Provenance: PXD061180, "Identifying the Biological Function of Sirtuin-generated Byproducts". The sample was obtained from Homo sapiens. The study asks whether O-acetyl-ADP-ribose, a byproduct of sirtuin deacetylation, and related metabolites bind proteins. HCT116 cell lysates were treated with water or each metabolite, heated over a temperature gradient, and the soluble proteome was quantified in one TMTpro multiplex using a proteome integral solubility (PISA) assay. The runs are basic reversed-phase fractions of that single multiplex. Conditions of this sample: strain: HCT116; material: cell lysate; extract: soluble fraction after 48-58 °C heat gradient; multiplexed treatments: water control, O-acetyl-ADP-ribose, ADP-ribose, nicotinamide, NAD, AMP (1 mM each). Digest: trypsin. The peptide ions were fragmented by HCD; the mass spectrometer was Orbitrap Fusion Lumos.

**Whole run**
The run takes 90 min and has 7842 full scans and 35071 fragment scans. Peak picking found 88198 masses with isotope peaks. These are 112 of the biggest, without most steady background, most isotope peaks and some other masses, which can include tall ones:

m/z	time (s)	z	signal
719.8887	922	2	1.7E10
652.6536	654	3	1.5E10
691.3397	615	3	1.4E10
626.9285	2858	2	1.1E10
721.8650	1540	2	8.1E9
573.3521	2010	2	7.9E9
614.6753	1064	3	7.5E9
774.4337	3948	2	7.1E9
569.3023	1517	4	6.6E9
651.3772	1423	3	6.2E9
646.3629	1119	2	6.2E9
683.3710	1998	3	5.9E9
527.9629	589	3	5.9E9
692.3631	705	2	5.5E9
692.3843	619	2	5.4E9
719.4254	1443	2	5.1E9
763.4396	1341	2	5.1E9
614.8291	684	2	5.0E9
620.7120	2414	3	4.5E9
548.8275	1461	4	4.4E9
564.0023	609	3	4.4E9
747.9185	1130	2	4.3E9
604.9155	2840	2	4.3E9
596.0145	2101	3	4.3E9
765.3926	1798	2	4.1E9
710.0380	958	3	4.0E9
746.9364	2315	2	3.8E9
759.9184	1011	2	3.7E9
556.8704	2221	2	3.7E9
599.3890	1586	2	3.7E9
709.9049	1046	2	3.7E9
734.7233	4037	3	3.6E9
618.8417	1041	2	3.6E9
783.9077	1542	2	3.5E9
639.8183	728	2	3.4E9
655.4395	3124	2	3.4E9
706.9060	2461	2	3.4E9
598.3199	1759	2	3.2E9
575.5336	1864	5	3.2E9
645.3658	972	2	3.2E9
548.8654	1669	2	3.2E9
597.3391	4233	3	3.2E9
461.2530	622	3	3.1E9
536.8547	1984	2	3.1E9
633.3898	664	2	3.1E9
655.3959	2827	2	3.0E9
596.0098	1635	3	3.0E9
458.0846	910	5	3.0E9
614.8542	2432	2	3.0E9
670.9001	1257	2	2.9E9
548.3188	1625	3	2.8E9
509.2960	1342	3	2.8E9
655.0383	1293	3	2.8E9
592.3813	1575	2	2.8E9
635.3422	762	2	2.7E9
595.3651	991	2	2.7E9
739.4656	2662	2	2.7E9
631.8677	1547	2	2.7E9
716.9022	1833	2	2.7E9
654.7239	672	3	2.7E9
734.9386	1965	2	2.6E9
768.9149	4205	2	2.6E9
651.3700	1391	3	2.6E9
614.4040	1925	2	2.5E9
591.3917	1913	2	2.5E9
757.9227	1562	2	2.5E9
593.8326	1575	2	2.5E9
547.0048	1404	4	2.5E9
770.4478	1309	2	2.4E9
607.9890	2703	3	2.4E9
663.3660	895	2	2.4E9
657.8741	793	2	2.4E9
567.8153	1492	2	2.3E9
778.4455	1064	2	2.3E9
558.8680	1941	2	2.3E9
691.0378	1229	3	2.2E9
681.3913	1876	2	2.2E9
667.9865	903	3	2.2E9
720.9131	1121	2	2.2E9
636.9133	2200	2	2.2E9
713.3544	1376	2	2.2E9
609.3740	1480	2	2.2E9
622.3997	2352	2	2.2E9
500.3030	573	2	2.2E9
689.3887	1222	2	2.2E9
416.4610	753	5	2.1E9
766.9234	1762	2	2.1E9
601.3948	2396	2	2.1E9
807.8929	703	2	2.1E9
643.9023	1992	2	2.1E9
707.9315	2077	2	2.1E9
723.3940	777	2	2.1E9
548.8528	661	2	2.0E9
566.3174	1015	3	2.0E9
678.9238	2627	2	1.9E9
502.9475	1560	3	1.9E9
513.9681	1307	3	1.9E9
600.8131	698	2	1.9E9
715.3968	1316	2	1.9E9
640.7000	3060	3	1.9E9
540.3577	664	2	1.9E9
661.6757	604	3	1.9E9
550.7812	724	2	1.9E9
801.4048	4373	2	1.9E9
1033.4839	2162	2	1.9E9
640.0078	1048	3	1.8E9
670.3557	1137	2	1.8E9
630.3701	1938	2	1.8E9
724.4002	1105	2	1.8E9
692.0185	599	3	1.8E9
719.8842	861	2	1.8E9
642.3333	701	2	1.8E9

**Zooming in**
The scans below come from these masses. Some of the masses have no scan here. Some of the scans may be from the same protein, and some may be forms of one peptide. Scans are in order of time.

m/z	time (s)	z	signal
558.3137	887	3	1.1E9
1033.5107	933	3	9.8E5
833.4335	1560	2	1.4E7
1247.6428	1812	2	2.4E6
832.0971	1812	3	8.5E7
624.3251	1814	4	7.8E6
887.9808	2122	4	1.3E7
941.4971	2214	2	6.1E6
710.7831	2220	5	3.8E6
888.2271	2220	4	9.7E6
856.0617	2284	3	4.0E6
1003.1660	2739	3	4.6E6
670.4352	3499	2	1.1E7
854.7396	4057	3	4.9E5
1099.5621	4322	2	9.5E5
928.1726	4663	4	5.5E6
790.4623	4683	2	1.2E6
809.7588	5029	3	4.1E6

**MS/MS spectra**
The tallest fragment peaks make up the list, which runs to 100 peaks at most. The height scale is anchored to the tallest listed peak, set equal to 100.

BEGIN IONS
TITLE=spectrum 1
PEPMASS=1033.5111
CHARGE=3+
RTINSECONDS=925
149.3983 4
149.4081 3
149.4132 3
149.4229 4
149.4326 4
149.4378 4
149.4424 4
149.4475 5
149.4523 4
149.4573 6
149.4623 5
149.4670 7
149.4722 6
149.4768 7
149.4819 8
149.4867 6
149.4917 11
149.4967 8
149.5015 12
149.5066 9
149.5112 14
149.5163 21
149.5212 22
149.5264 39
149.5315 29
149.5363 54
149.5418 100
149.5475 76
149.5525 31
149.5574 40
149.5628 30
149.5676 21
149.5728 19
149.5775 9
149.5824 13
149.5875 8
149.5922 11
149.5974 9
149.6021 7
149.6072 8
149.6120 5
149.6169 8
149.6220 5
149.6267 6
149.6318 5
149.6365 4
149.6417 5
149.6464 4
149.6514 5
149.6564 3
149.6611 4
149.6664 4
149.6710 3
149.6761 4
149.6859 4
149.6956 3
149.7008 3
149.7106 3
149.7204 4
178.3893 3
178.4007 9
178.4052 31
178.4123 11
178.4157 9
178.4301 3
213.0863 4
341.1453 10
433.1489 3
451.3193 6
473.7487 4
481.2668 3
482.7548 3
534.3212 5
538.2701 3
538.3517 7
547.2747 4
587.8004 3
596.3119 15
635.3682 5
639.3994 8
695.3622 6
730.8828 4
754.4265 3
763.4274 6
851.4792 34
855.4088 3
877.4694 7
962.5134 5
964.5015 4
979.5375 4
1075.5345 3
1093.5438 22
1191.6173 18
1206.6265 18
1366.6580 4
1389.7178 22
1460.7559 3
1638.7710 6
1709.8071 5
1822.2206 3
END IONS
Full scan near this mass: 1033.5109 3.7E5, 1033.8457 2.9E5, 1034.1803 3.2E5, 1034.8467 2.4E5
Top candidate: [+304.2071]-GATTQNSEIC[+57.0215]SGQAPTPDQPDTSK[+304.2071], 0.99
Assigned peaks: 341.15 is int. PDQ, 433.15 is int. C[+57.0215]SGQ, 451.32 is y_1, 481.27 is y_6-H2O++, 534.32 is b_3, 538.35 is y_2, 587.80 is y_8-NH3++, 596.31 is y_8++, 635.37 is b_4, 639.40 is y_3, 695.36 is y_10++, 730.88 is y_11++, 754.43 is y_4, 763.43 is b_5, 851.48 is y_5, 877.47 is b_6, 962.51 is y_6-NH3, 964.50 is b_7, 979.54 is y_6, 1075.53 is b_8-H2O, 1093.54 is b_8, 1191.62 is y_8, 1206.63 is b_9, 1366.66 is b_10, 1389.72 is y_10, 1460.76 is y_11, 1638.77 is b_13, 1709.81 is b_14

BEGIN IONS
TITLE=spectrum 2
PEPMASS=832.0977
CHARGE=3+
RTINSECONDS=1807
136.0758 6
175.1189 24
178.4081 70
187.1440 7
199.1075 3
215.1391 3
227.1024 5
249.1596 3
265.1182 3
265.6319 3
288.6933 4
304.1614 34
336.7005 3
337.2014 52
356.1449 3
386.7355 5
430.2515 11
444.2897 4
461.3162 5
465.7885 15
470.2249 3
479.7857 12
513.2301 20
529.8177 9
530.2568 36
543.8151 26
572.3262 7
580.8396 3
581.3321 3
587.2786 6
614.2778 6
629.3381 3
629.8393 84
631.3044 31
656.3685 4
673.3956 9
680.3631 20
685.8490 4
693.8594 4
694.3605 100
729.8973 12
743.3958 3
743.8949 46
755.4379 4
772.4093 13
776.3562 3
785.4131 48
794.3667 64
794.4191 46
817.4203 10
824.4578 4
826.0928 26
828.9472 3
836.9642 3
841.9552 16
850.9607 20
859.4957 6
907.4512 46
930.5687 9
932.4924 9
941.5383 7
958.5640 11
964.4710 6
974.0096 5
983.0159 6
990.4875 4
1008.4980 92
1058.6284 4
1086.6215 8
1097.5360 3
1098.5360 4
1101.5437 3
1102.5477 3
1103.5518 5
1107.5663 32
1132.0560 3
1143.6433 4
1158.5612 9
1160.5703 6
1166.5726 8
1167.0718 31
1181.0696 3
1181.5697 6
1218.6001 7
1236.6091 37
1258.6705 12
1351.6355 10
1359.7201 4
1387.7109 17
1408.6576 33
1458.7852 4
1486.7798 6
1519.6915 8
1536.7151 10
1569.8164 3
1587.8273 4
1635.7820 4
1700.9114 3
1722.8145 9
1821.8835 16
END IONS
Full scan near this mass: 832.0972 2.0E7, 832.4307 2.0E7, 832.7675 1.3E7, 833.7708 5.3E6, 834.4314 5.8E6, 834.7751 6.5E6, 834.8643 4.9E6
Top candidate: [+304.2071]-RPDVSVQGDEVTLYTPEER, 0.99
Assigned peaks: 136.08 is imm Y, 175.12 is y_1, 187.14 is int. TL-CO, 199.11 is int. TP, 215.14 is int. TL, 227.10 is int. PE, 265.12 is int. YT, 265.63 is y_4++, 304.16 is y_2, 337.20 is b_3++, 356.14 is int. PEE, 386.74 is b_4++, 430.25 is b_5++, 461.32 is b_1, 479.79 is b_6++, 513.23 is y_4-NH3, 530.26 is y_4, 543.82 is b_7++, 572.33 is b_8++, 614.28 is y_5-NH3, 629.84 is b_9++, 631.30 is y_5, 656.37 is b_3-NH3, 673.40 is b_3, 685.85 is b_10-NH3++, 694.36 is b_10++, 743.89 is b_11++, 755.44 is b_4-NH3, 776.36 is y_6-H2O, 785.41 is b_12-H2O++, 794.37 is y_6, 794.42 is b_12++, 826.09 is prec-H2O+++, 841.96 is b_13-H2O++, 850.96 is b_13++, 859.50 is b_5, 907.45 is y_7, 930.57 is a_6, 932.49 is b_14++, 941.54 is b_6-NH3, 958.56 is b_6, 974.01 is b_15-H2O++, 983.02 is b_15++, 990.49 is y_8-H2O, 1008.50 is y_8, 1058.63 is a_7, 1086.62 is b_7, 1107.57 is y_9, 1143.64 is b_8, 1218.60 is y_10-H2O, 1236.61 is y_10, 1258.67 is b_9, 1351.64 is y_11, 1359.72 is a_10, 1387.71 is b_10, 1408.66 is y_12, 1458.79 is a_11, 1486.78 is b_11, 1519.69 is y_13-NH3, 1536.72 is y_13, 1569.82 is b_12-H2O, 1587.83 is b_12, 1635.78 is y_14, 1700.91 is b_13, 1722.81 is y_15, 1821.88 is y_16

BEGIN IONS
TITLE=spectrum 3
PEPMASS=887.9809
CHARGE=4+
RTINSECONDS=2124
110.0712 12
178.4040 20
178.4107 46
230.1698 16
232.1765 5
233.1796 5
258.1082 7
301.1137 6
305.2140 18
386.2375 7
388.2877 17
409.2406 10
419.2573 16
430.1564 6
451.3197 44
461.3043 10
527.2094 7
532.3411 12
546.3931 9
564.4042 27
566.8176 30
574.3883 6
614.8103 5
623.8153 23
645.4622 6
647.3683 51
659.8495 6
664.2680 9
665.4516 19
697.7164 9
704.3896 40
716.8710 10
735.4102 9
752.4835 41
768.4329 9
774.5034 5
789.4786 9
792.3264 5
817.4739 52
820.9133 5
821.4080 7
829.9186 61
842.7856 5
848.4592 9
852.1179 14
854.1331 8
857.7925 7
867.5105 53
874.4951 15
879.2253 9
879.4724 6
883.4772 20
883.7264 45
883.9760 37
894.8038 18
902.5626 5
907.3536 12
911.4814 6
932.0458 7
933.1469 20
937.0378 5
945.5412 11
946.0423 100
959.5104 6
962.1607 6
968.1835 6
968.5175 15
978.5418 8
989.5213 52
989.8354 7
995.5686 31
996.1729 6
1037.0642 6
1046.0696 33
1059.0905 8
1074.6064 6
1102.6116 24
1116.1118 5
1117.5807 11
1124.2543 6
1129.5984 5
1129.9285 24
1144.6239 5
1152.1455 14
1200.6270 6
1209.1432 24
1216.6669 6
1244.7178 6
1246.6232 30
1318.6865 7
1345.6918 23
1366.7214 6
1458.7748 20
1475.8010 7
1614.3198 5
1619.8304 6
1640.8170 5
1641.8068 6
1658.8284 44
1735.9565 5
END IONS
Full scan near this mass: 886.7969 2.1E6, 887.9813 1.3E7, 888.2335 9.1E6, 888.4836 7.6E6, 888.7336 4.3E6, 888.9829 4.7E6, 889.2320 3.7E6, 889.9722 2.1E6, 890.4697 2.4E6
Top candidate: [+304.2071]-NIDGIGDQEVIK[+304.2071]PENGEHQDSTLK[+304.2071], 0.99
Assigned peaks: 110.07 is imm H, 258.11 is int. QE, 301.11 is int. GDQ, 305.21 is tag ion, 419.26 is b_1, 430.16 is int. GDQE, 451.32 is y_1, 527.21 is int. PENGE, 532.34 is b_2, 546.39 is y_2-H2O, 564.40 is y_2, 566.82 is y_7++, 645.46 is int. VIK[+304.2071], 647.37 is b_3, 659.85 is y_9++, 664.27 is int. PENGEH, 665.45 is y_3, 697.72 is y_13+++, 704.39 is b_4, 716.87 is y_10++, 735.41 is y_14+++, 752.48 is y_4, 768.43 is y_15+++, 774.50 is int. EVIK[+304.2071], 789.48 is a_5, 817.47 is b_5, 820.91 is y_12-H2O++, 821.41 is y_12-NH3++, 829.92 is y_12++, 852.12 is b_18+++, 854.13 is y_17+++, 867.51 is y_5, 874.50 is b_6, 883.48 is prec-H2O++++, 883.73 is prec-NH3++++, 883.98 is prec-NH3++++ iso1, 894.80 is b_19+++, 911.48 is y_19+++, 933.15 is b_20+++, 937.04 is b_12-H2O++, 946.04 is b_12++, 962.16 is b_21+++, 968.18 is y_21+++, 968.52 is y_21+++ iso1, 978.54 is y_6-NH3, 989.52 is b_7, 995.57 is y_6, 1037.06 is y_13-H2O++, 1046.07 is y_13++, 1059.09 is b_14++, 1102.61 is y_14++, 1116.11 is b_15++, 1117.58 is b_8, 1144.62 is b_16++, 1152.15 is y_15++, 1200.63 is b_17-NH3++, 1209.14 is b_17++, 1216.67 is y_16++, 1246.62 is b_9, 1318.69 is y_9, 1345.69 is b_10, 1366.72 is y_19++, 1458.77 is b_11, 1640.82 is y_12-H2O, 1641.81 is y_12-NH3, 1658.83 is y_12

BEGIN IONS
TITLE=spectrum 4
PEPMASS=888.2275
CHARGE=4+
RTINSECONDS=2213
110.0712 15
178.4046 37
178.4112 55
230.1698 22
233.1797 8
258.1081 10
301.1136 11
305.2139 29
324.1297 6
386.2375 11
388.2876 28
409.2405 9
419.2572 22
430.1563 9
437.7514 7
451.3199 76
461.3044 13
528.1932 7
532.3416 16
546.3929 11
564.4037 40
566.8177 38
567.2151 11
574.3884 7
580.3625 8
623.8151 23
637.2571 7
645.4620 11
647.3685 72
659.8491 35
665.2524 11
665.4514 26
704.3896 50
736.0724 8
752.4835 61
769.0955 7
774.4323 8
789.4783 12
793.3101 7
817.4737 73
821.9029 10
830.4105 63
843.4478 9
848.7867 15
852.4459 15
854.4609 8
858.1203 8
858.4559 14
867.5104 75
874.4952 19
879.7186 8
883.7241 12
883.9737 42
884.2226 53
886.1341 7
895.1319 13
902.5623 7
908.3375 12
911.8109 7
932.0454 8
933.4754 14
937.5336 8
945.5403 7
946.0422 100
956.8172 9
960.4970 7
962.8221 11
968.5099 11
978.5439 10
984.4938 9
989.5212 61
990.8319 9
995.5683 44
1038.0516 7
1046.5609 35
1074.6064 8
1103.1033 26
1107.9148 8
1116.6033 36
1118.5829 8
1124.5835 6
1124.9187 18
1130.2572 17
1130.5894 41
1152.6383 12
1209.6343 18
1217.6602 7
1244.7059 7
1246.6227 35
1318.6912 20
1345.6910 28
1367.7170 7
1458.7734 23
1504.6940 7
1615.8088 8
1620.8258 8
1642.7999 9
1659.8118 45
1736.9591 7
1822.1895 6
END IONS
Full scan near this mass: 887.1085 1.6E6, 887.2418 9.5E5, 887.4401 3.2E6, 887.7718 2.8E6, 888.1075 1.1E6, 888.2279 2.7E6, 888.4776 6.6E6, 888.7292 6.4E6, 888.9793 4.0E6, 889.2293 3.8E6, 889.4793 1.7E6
Compared with scan 3, the neutral mass is about 0.99 Da heavier. Shared peaks include that scan's y_2, y_3, y_4, y_5, y_6, y_7++, y_9 and y_9++. Shifted by that mass, divided by the ion's charge: scan 3's b_15++ to 1116.60, b_17++ to 1209.63, b_18+++ to 852.45, b_19+++ to 895.13, b_20+++ to 933.48.
Top candidate: [+304.2071]-NIDGIGDQEVIK[+304.2071]PEN[+0.9840]GEHQDSTLK[+304.2071], 0.98
Assigned peaks: 110.07 is imm H, 258.11 is int. QE, 301.11 is int. GDQ, 305.21 is tag ion, 324.13 is int. GEH, 419.26 is b_1, 430.16 is int. GDQE, 451.32 is y_1, 528.19 is int. PEN[+0.9840]GE, 532.34 is b_2, 546.39 is y_2-H2O, 564.40 is y_2, 566.82 is y_7++, 645.46 is int. VIK[+304.2071], 647.37 is b_3, 659.85 is y_9++, 665.25 is int. PEN[+0.9840]GEH, 665.45 is y_3, 704.39 is b_4, 752.48 is y_4, 774.43 is int. K[+304.2071]PEN[+0.9840], 789.48 is a_5, 817.47 is b_5, 821.90 is y_12-NH3++, 830.41 is y_12++, 852.45 is b_18+++, 854.46 is y_17+++, 867.51 is y_5, 874.50 is b_6, 883.72 is prec-H2O++++, 883.97 is prec-NH3++++, 884.22 is prec-NH3++++ iso1, 895.13 is b_19+++, 911.81 is y_19+++, 933.48 is b_20+++, 937.53 is b_12-NH3++, 946.04 is b_12++, 968.51 is y_21+++, 978.54 is y_6-NH3, 989.52 is b_7, 995.57 is y_6, 1038.05 is y_13-NH3++, 1046.56 is y_13++, 1103.10 is y_14++, 1116.60 is b_15++, 1152.64 is y_15++, 1209.63 is b_17++, 1246.62 is b_9, 1318.69 is y_9, 1345.69 is b_10, 1458.77 is b_11, 1642.80 is y_12-NH3, 1659.81 is y_12

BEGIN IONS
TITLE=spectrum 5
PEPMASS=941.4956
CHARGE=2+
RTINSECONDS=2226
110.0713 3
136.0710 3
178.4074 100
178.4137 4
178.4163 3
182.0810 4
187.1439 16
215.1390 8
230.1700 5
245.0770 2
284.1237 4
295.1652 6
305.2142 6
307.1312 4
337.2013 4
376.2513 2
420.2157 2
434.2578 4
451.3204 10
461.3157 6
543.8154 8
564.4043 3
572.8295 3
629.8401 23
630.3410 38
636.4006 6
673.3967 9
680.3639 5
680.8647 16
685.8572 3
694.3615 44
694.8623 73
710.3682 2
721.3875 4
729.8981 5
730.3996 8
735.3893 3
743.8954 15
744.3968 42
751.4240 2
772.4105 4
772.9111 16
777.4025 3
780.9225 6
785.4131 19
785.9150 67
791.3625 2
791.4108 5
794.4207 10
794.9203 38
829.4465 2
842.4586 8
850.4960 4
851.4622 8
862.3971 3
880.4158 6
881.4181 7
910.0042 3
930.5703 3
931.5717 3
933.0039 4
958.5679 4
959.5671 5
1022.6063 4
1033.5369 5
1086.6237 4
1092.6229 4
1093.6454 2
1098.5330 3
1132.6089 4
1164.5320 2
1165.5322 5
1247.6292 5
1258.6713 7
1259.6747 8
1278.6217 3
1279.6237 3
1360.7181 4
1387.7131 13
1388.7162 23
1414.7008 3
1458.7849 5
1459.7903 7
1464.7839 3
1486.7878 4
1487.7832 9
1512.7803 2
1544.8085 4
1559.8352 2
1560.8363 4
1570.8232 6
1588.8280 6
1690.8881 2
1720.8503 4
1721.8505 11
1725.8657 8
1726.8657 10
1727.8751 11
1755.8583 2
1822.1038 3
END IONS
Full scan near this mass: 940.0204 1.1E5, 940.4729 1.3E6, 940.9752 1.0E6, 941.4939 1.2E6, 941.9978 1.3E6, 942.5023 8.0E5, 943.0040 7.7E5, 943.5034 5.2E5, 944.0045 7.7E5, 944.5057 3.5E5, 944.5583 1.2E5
Compared with scan 2, the neutral mass is about 612.29 Da lighter. Shared peaks include scan 2's b_7++, b_9, b_9++, b_10, b_10++, b_11, b_11++ and b_12++. Moved by the same mass: scan 2's y_7 to 295.17 (y_2 here).
Top candidate: [+304.2071]-RPDVSVQGDEVTLY, 0.99
Assigned peaks: 182.08 is y_1, 295.17 is y_2, 305.21 is tag ion, 461.32 is b_1, 543.82 is b_7++, 629.84 is b_9++, 673.40 is b_3, 694.36 is b_10++, 694.86 is b_10++ iso1, 735.39 is b_11-NH3++, 743.90 is b_11++, 785.41 is b_12-H2O++, 794.42 is b_12++, 930.57 is a_6, 931.57 is a_6 iso1, 958.57 is b_6, 959.57 is b_6 iso1, 1086.62 is b_7, 1258.67 is b_9, 1259.67 is b_9 iso1, 1387.71 is b_10, 1458.78 is a_11, 1459.79 is a_11 iso1, 1486.79 is b_11

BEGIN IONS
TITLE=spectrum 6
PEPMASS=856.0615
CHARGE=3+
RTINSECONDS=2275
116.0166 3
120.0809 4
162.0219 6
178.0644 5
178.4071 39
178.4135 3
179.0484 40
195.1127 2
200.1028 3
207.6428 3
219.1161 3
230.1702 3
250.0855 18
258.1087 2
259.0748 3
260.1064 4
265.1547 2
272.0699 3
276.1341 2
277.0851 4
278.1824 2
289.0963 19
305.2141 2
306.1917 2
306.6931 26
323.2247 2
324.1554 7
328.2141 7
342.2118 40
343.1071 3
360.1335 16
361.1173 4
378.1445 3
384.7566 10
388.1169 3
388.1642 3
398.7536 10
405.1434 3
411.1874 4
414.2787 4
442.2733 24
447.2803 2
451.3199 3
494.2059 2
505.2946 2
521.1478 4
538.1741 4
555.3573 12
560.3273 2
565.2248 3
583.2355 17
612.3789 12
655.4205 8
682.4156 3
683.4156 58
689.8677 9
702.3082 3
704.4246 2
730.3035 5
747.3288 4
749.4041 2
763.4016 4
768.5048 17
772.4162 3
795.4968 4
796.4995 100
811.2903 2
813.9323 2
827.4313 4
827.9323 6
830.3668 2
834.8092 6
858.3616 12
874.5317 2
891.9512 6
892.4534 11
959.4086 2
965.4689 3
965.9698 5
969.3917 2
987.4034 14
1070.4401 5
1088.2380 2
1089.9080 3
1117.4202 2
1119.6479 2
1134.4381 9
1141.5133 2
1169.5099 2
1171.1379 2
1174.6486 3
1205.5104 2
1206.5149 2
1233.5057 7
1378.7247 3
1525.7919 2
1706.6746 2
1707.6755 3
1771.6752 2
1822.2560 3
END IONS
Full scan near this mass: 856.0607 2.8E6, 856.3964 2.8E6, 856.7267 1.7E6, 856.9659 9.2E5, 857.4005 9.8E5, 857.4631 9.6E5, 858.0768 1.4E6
Top candidate: [+304.2071]-HLGAIPPESGDFQEM[+15.9949]VC[+57.0215]QAC[+57.0215], 0.99
Assigned peaks: 120.08 is imm F, 179.05 is y_1, 195.11 is int. PP, 200.10 is int. QA, 250.09 is y_2, 258.11 is int. QE, 259.07 is int. EM[+15.9949]-H2O, 260.11 is int. VC[+57.0215], 276.13 is int. FQ, 277.09 is int. EM[+15.9949], 278.18 is b_2++, 289.10 is int. C[+57.0215]Q, 305.21 is tag ion, 306.69 is b_3++, 324.16 is int. PPE, 342.21 is b_4++, 360.13 is y_3-H2O, 361.12 is y_3-NH3, 378.14 is y_3, 388.16 is int. VC[+57.0215]Q, 398.75 is b_5++, 405.14 is int. QEM[+15.9949], 411.19 is int. PPES, 414.28 is a_1, 442.27 is b_1, 447.28 is b_6++, 521.15 is y_4-NH3, 538.17 is y_4, 555.36 is b_2, 560.33 is b_8++, 583.24 is int. PPESGD, 612.38 is b_3, 655.42 is a_4, 683.42 is b_4, 689.87 is b_11++, 763.40 is b_12++, 768.50 is a_5, 796.50 is b_5, 827.43 is b_13++, 827.93 is b_13++ iso1, 891.95 is b_14++, 892.45 is b_14++ iso1, 965.47 is b_15++, 965.97 is b_15++ iso1, 1119.65 is b_8, 1378.72 is b_11, 1525.79 is b_12, 1706.67 is y_15-CH4SO, 1707.68 is y_15-CH4SO iso1

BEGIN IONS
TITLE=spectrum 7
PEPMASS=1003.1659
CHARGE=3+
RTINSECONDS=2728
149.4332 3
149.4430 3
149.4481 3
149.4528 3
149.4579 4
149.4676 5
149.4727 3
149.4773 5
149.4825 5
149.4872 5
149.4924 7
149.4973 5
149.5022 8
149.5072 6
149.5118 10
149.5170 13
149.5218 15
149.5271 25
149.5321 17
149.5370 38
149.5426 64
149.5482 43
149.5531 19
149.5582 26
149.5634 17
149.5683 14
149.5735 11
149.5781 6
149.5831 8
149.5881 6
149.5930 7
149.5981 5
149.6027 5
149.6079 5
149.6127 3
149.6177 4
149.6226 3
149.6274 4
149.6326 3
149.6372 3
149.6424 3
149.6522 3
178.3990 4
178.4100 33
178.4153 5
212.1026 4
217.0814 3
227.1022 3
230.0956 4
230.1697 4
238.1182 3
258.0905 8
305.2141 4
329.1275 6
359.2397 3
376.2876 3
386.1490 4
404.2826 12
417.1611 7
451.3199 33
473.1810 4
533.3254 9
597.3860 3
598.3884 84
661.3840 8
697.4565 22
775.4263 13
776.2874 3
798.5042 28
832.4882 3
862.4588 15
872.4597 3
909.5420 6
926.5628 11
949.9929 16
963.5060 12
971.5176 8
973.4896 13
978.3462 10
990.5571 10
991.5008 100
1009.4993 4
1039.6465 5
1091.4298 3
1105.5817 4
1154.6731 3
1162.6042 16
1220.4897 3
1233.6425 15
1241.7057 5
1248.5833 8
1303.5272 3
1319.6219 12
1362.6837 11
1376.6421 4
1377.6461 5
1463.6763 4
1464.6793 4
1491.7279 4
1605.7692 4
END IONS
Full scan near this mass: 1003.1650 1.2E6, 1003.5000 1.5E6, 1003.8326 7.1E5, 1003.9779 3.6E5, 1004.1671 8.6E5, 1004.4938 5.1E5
Top candidate: [+304.2071]-VEQNSEPC[+57.0215]AGSSSESDLQTVFK[+304.2071], 0.99
Assigned peaks: 305.21 is tag ion, 329.13 is int. PC[+57.0215]A, 376.29 is a_1, 386.15 is int. PC[+57.0215]AG, 404.28 is b_1, 451.32 is y_1, 473.18 is int. PC[+57.0215]AGS, 533.33 is b_2, 598.39 is y_2, 661.38 is b_3, 697.46 is y_3, 775.43 is b_4, 798.50 is y_4, 862.46 is b_5, 909.54 is y_5-NH3, 926.56 is y_5, 963.51 is a_6, 973.49 is b_6-H2O, 991.50 is b_6, 1039.65 is y_6, 1154.67 is y_7, 1241.71 is y_8, 1248.58 is b_8, 1319.62 is b_9, 1376.64 is b_10, 1377.65 is b_10 iso1, 1463.68 is b_11, 1464.68 is b_11 iso1

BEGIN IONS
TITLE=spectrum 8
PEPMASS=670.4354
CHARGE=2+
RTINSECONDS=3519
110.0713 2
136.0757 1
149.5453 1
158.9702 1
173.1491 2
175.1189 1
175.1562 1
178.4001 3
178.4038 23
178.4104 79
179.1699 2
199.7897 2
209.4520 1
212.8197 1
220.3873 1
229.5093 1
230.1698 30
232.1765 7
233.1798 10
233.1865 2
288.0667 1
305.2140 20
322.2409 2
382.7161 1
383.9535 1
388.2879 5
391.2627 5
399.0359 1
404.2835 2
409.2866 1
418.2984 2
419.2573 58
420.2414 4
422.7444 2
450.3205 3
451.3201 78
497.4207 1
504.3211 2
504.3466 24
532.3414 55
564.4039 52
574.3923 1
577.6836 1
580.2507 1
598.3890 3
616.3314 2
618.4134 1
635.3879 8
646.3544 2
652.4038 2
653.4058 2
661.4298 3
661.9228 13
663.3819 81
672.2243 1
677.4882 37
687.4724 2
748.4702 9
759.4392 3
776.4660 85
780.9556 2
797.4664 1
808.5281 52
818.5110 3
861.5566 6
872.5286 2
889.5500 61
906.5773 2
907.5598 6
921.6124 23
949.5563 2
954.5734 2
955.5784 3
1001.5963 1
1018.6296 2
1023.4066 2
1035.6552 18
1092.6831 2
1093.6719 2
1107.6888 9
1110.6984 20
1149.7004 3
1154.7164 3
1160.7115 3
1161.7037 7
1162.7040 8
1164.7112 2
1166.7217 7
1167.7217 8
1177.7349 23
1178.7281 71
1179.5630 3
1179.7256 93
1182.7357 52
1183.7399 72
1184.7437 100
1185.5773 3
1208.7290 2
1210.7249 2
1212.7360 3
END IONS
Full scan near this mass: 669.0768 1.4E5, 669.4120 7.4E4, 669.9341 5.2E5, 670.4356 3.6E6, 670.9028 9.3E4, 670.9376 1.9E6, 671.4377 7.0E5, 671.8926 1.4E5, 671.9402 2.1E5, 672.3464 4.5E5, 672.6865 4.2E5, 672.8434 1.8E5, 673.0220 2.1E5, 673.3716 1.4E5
Top candidate: [+304.2071]-GGIMLLK[+304.2071], 0.95
Assigned peaks: 305.21 is tag ion, 391.26 is a_2, 419.26 is b_2, 451.32 is y_1, 504.35 is a_3, 532.34 is b_3, 564.40 is y_2, 635.39 is a_4, 661.43 is prec-H2O++, 661.92 is prec-NH3++, 663.38 is b_4, 677.49 is y_3, 748.47 is a_5, 776.47 is b_5, 808.53 is y_4, 861.56 is a_6, 889.55 is b_6, 921.61 is y_5

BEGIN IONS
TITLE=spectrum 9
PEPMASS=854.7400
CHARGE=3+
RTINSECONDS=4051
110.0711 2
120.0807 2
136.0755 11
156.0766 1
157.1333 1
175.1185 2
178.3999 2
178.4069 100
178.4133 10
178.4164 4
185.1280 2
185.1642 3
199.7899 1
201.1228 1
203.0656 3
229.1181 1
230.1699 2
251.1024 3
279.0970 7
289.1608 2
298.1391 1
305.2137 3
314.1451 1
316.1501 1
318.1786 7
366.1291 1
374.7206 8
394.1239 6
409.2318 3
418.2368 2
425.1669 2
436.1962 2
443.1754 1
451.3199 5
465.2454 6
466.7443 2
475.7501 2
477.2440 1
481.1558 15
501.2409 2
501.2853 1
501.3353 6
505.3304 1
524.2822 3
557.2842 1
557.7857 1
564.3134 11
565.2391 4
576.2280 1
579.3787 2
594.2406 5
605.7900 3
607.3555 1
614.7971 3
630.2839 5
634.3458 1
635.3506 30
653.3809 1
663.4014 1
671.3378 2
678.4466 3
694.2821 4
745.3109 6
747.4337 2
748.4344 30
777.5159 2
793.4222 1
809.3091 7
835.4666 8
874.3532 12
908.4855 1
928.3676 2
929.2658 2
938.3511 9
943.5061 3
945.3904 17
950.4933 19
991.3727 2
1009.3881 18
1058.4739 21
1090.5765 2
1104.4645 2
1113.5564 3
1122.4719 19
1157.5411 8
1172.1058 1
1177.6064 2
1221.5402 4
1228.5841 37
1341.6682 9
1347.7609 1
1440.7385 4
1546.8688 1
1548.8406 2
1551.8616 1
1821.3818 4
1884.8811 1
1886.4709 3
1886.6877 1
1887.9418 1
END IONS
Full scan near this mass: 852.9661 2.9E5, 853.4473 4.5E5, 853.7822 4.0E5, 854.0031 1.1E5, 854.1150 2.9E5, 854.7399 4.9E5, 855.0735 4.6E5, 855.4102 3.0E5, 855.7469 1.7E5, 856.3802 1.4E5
Top candidate: [+304.2071]-C[+57.0215]VALSDYDLVLAEDEEM[+15.9949]NR, 0.99
Assigned peaks: 136.08 is imm Y, 157.13 is int. AL-CO, 175.12 is y_1, 185.13 is int. AL, 201.12 is int. LS, 203.07 is int. SD, 229.12 is int. DL, 251.10 is int. DY-CO, 279.10 is int. DY, 289.16 is y_2, 298.14 is int. LSD-H2O, 305.21 is tag ion, 316.15 is int. LSD, 366.13 is int. SDY, 394.12 is int. DYD, 436.20 is y_3, 465.25 is b_1, 481.16 is int. SDYD, 501.24 is y_4-CH4SO, 564.31 is b_2, 565.24 is y_4, 607.36 is a_3, 630.28 is y_5-CH4SO, 635.35 is b_3, 694.28 is y_5, 745.31 is y_6-CH4SO, 748.43 is b_4, 809.31 is y_6, 835.47 is b_5, 874.35 is y_7-CH4SO, 938.35 is y_7, 945.39 is y_8-CH4SO, 950.49 is b_6, 991.37 is y_8-H2O, 1009.39 is y_8, 1058.47 is y_9-CH4SO, 1104.46 is y_9-H2O, 1113.56 is b_7, 1122.47 is y_9, 1157.54 is y_10-CH4SO, 1221.54 is y_10, 1228.58 is b_8, 1341.67 is b_9, 1440.74 is b_10

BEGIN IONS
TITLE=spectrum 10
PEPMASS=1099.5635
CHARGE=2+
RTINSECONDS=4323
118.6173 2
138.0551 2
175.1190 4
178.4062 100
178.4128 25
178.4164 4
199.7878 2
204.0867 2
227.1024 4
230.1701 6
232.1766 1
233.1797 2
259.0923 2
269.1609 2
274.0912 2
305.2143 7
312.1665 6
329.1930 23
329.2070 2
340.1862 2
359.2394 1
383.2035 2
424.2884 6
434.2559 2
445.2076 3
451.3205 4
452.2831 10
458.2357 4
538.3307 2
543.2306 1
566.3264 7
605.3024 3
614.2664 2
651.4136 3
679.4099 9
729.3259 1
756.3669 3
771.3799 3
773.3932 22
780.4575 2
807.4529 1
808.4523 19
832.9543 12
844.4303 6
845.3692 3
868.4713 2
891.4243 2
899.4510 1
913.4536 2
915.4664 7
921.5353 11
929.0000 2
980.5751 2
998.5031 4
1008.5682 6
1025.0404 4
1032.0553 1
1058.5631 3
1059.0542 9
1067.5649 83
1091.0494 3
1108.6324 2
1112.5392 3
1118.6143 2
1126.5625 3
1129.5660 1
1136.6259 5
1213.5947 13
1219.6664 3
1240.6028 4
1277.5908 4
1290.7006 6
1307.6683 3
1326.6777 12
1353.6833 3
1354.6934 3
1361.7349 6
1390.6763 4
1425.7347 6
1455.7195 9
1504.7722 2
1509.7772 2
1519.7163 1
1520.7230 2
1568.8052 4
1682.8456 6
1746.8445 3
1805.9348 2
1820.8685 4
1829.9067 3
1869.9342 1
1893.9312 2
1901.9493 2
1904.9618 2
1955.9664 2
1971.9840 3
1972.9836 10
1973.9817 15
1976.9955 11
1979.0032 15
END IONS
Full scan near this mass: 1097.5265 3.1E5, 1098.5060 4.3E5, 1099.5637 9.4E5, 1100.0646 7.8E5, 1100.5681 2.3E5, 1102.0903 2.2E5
Top candidate: [+304.2071]-FNLELSQM[+15.9949]AAPAFEPGR, 0.99
Assigned peaks: 175.12 is y_1, 305.21 is tag ion, 312.17 is y_3-NH3, 329.19 is y_3, 424.29 is a_1, 445.21 is int. PAFE, 452.28 is b_1, 458.24 is y_4, 538.33 is a_2, 566.33 is b_2, 605.30 is y_5, 651.41 is a_3, 679.41 is b_3, 756.37 is y_7-NH3, 773.39 is y_7, 780.46 is a_4, 808.45 is b_4, 844.43 is y_8, 915.47 is y_9, 921.54 is b_5, 980.58 is a_6, 998.50 is y_10-CH4SO, 1008.57 is b_6, 1067.56 is prec-CH4SO++, 1091.05 is prec-NH3++, 1108.63 is a_7, 1118.61 is b_7-H2O, 1126.56 is y_11-CH4SO, 1136.63 is b_7, 1213.59 is y_12-CH4SO, 1219.67 is b_8-CH4SO, 1277.59 is y_12, 1290.70 is b_9-CH4SO, 1326.68 is y_13-CH4SO, 1354.69 is b_9, 1361.73 is b_10-CH4SO, 1390.68 is y_13, 1425.73 is b_10, 1455.72 is y_14-CH4SO, 1504.77 is b_11-H2O, 1519.72 is y_14, 1520.72 is y_14 iso1, 1568.81 is y_15-CH4SO, 1682.85 is y_16-CH4SO, 1746.84 is y_16, 1805.93 is b_14-CH4SO, 1869.93 is b_14

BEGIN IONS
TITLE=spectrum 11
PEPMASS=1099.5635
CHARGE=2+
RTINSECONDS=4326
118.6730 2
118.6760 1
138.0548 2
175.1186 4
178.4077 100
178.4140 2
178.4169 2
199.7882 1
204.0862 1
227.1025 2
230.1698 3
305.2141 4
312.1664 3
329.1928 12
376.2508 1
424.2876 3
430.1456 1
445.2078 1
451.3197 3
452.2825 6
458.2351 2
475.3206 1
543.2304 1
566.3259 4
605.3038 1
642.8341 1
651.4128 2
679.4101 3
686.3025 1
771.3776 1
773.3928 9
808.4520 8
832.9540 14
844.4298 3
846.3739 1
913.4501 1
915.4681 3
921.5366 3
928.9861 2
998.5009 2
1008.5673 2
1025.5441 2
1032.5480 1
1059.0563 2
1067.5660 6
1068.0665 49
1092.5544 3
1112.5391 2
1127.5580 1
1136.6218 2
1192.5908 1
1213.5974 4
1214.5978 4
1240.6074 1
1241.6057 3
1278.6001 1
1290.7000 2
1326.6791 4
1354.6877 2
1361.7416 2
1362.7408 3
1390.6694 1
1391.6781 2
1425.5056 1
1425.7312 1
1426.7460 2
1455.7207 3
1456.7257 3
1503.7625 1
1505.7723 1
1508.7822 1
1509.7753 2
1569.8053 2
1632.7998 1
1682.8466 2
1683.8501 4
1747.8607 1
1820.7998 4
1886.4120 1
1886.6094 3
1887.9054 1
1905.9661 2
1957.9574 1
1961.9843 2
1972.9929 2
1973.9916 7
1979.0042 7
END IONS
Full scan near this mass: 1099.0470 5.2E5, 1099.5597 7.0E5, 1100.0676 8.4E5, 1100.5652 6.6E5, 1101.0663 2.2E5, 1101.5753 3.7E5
The same precursor as scan 10 and at about the same time. Recurring here: that scan's y_1, y_3, y_4, y_5, y_7, y_8, y_9 and y_13.
Top candidate: [+304.2071]-FNLELSQM[+15.9949]AAPAFEPGR, 0.99
Assigned peaks: 175.12 is y_1, 305.21 is tag ion, 312.17 is y_3-NH3, 329.19 is y_3, 424.29 is a_1, 445.21 is int. PAFE, 452.28 is b_1, 458.24 is y_4, 566.33 is b_2, 605.30 is y_5, 651.41 is a_3, 679.41 is b_3, 773.39 is y_7, 808.45 is b_4, 844.43 is y_8, 915.47 is y_9, 921.54 is b_5, 998.50 is y_10-CH4SO, 1008.57 is b_6, 1067.57 is prec-CH4SO++, 1136.62 is b_7, 1213.60 is y_12-CH4SO, 1214.60 is y_12-CH4SO iso1, 1290.70 is b_9-CH4SO, 1326.68 is y_13-CH4SO, 1354.69 is b_9, 1361.74 is b_10-CH4SO, 1390.67 is y_13, 1391.68 is y_13 iso1, 1425.73 is b_10, 1426.75 is b_10 iso1, 1455.72 is y_14-CH4SO, 1456.73 is y_14-CH4SO iso1, 1505.77 is b_11-NH3, 1632.80 is y_15, 1682.85 is y_16-CH4SO, 1683.85 is y_16-CH4SO iso1

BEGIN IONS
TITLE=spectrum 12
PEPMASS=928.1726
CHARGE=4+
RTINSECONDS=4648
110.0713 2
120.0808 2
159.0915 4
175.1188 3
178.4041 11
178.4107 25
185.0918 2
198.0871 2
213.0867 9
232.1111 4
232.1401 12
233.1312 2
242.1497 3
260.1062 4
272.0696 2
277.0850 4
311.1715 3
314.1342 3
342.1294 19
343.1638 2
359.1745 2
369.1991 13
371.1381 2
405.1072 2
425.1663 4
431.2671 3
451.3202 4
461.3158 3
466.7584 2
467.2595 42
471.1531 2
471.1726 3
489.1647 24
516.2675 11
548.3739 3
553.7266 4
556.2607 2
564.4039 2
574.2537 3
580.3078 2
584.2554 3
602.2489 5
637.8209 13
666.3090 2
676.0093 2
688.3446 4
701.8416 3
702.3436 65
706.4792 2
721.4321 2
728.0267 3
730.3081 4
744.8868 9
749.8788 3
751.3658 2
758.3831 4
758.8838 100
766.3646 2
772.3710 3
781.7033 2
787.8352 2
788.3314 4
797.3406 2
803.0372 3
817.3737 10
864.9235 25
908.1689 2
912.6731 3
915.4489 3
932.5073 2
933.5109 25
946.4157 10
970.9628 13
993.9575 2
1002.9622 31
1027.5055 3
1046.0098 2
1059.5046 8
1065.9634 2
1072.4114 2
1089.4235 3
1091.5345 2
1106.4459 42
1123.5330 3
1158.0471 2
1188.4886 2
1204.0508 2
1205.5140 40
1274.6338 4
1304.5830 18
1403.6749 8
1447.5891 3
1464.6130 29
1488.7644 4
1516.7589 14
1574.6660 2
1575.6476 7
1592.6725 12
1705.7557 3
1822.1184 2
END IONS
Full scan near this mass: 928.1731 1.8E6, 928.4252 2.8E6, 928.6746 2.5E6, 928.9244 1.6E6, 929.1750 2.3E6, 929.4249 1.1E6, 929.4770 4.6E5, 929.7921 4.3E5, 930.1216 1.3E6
Top candidate: [+304.2071]-RPYPDPEDEIPDEM[+15.9949]IQC[+57.0215]VVC[+57.0215]EDWFHGR, 0.99
Assigned peaks: 110.07 is imm H, 120.08 is imm F, 159.09 is imm W, 175.12 is y_1, 185.09 is int. PD-CO, 213.09 is int. PD, 232.11 is int. C[+57.0215]V-CO, 232.14 is y_2, 242.15 is int. IQ, 260.11 is int. C[+57.0215]V, 277.09 is int. EM[+15.9949], 342.13 is int. DPE, 343.16 is y_5-NH3++, 359.17 is int. C[+57.0215]VV, 369.20 is y_3, 405.11 is int. C[+57.0215]ED, 461.32 is b_1, 467.26 is b_5++, 471.17 is int. PEDE, 489.16 is int. PDEM[+15.9949], 516.27 is y_4, 553.73 is y_8++, 580.31 is b_7++, 584.26 is int. PEDEI, 602.25 is int. PDEM[+15.9949]I, 637.82 is b_8++, 702.34 is y_5, 721.43 is b_3, 730.31 is int. PDEM[+15.9949]IQ, 749.88 is b_10-H2O++, 758.88 is b_10++, 787.84 is y_12-H2O++, 788.33 is y_12-NH3++, 817.37 is y_6, 864.92 is b_12++, 933.51 is b_5, 946.42 is y_7, 993.96 is b_14-H2O++, 1002.96 is b_14++, 1059.50 is b_15++, 1089.42 is y_8-NH3, 1106.45 is y_8, 1123.53 is b_16++, 1188.49 is y_9-NH3, 1205.51 is y_9, 1274.63 is b_8, 1304.58 is y_10, 1403.67 is b_9, 1447.59 is y_11-NH3, 1464.61 is y_11, 1488.76 is a_10, 1516.76 is b_10, 1574.67 is y_12-H2O, 1575.65 is y_12-NH3, 1592.67 is y_12, 1705.76 is y_13

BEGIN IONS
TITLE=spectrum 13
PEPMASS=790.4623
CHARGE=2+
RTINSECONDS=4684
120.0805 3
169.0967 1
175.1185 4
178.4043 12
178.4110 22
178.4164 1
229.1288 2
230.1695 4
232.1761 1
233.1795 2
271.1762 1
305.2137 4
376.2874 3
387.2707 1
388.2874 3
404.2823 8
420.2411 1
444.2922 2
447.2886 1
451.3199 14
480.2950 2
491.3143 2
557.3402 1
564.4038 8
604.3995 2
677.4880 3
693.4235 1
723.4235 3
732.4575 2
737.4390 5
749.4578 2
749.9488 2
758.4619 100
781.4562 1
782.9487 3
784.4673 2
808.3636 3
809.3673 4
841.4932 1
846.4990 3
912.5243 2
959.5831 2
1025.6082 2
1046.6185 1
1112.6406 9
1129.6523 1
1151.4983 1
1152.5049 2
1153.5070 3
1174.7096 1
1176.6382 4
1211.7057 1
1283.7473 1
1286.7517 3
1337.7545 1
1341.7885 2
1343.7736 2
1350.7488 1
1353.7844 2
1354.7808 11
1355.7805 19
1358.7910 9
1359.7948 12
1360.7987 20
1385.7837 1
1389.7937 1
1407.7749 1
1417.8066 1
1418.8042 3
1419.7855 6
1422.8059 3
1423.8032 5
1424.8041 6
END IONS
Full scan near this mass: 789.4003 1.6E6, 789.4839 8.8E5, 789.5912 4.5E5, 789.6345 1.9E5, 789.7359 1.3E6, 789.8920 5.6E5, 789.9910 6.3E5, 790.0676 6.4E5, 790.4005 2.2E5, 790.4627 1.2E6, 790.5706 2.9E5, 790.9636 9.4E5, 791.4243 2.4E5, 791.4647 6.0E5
Top candidate: [+304.2071]-VSLQNLSM[+15.9949]VLR, 0.90
Assigned peaks: 175.12 is y_1, 271.18 is y_2-NH3, 305.21 is tag ion, 376.29 is a_1, 387.27 is y_3, 404.28 is b_1, 491.31 is b_2, 557.34 is y_5-CH4SO, 604.40 is b_3, 732.46 is b_4, 758.46 is prec-CH4SO++, 781.46 is prec-H2O++, 784.47 is y_7-CH4SO, 846.50 is b_5, 912.52 is y_8-CH4SO, 959.58 is b_6, 1025.61 is y_9-CH4SO, 1046.62 is b_7, 1112.64 is y_10-CH4SO, 1129.65 is b_8-CH4SO, 1176.64 is y_10

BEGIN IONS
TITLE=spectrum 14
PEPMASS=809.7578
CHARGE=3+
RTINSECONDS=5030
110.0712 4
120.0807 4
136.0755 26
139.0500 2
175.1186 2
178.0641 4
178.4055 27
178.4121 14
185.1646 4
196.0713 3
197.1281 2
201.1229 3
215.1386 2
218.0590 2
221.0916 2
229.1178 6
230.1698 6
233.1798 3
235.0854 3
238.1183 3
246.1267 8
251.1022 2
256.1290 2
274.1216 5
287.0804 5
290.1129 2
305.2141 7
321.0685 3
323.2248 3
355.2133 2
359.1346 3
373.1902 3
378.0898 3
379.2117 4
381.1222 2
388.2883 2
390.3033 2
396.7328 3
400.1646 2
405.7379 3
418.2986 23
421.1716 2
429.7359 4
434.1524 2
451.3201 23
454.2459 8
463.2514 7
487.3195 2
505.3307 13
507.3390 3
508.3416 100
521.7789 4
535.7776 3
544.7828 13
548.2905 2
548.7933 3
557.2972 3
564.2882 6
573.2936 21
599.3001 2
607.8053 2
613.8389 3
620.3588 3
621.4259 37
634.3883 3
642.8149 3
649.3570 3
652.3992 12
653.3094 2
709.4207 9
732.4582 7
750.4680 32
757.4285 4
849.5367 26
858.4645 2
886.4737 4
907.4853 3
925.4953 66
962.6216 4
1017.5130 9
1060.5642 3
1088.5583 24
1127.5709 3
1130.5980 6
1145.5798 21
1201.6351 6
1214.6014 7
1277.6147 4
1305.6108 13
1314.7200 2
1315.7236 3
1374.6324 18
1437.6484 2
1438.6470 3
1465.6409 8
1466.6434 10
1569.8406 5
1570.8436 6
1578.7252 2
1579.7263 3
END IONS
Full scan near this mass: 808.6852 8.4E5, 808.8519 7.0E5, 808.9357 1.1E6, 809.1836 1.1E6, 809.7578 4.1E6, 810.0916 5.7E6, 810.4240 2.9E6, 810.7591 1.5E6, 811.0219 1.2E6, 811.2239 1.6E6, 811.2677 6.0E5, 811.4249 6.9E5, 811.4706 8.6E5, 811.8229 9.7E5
Top candidate: [+304.2071]-ISFGTDYGC[+57.0215]C[+57.0215]IVELGK[+304.2071], 0.99
Assigned peaks: 120.08 is imm F, 136.08 is imm Y, 201.12 is int. VE-CO, 218.06 is int. GC[+57.0215], 221.09 is int. YG, 229.12 is int. VE, 246.13 is int. C[+57.0215]I-CO, 274.12 is int. C[+57.0215]I, 305.21 is tag ion, 321.07 is int. C[+57.0215]C[+57.0215], 373.19 is int. C[+57.0215]IV, 378.09 is int. GC[+57.0215]C[+57.0215], 381.12 is int. YGC[+57.0215], 390.30 is a_1, 418.30 is b_1, 421.17 is int. FGTD, 434.15 is int. C[+57.0215]C[+57.0215]I, 451.32 is y_1, 487.32 is b_2-H2O, 505.33 is b_2, 508.34 is y_2, 621.43 is y_3, 634.39 is b_3-H2O, 652.40 is b_3, 709.42 is b_4, 732.46 is y_4-H2O, 750.47 is y_4, 849.54 is y_5, 907.49 is b_6-H2O, 925.50 is b_6, 962.62 is y_6, 1060.56 is a_7, 1088.56 is b_7, 1127.57 is b_8-H2O, 1145.58 is b_8, 1277.61 is a_9, 1305.61 is b_9, 1437.65 is a_10, 1438.65 is a_10 iso1, 1465.64 is b_10, 1466.64 is b_10 iso1, 1578.73 is b_11, 1579.73 is b_11 iso1

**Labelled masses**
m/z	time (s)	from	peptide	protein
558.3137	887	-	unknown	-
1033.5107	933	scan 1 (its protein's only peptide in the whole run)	[+304.2071]-GATTQNSEIC[+57.0215]SGQAPTPDQPDTSK[+304.2071]	TWNK (rests on one peptide)
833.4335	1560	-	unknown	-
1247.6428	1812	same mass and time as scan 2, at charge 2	[+304.2071]-RPDVSVQGDEVTLYTPEER	EXOSC9
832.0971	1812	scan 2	[+304.2071]-RPDVSVQGDEVTLYTPEER	EXOSC9
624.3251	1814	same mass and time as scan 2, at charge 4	[+304.2071]-RPDVSVQGDEVTLYTPEER	EXOSC9
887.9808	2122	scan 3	[+304.2071]-NIDGIGDQEVIK[+304.2071]PENGEHQDSTLK[+304.2071]	UBR7
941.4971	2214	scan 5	[+304.2071]-RPDVSVQGDEVTLY	EXOSC9
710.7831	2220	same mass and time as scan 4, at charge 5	[+304.2071]-NIDGIGDQEVIK[+304.2071]PEN[+0.9840]GEHQDSTLK[+304.2071]	UBR7
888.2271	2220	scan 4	[+304.2071]-NIDGIGDQEVIK[+304.2071]PEN[+0.9840]GEHQDSTLK[+304.2071]	UBR7
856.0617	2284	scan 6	[+304.2071]-HLGAIPPESGDFQEM[+15.9949]VC[+57.0215]QAC[+57.0215]	UBR7
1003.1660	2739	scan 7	[+304.2071]-VEQNSEPC[+57.0215]AGSSSESDLQTVFK[+304.2071]	UBR7
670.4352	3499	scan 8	[+304.2071]-GGIMLLK[+304.2071]	EXOSC9
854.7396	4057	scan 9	[+304.2071]-C[+57.0215]VALSDYDLVLAEDEEM[+15.9949]NR	GNAI3 (or a close relative)
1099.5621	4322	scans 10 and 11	[+304.2071]-FNLELSQM[+15.9949]AAPAFEPGR	EXOSC9
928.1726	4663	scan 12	[+304.2071]-RPYPDPEDEIPDEM[+15.9949]IQC[+57.0215]VVC[+57.0215]EDWFHGR	UBR7
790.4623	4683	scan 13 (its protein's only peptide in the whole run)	[+304.2071]-VSLQNLSM[+15.9949]VLR	TTC5 (rests on one peptide)
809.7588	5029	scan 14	[+304.2071]-ISFGTDYGC[+57.0215]C[+57.0215]IVELGK[+304.2071]	EXOSC9

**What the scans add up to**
- Scans 2, 5, 8, 10, 11 and 14: 5 peptides of Exosome complex component RRP45 (EXOSC9, Q06265). These scans cover residues 37-52, 78-94, 162-180 and 238-244 of its 439 residues.
- Scans 3, 4, 6, 7 and 12: 4 peptides of Putative E3 ubiquitin-protein ligase UBR7 (UBR7, Q8N806). These scans cover residues 139-185, 214-237 and 253-274 of its 425 residues.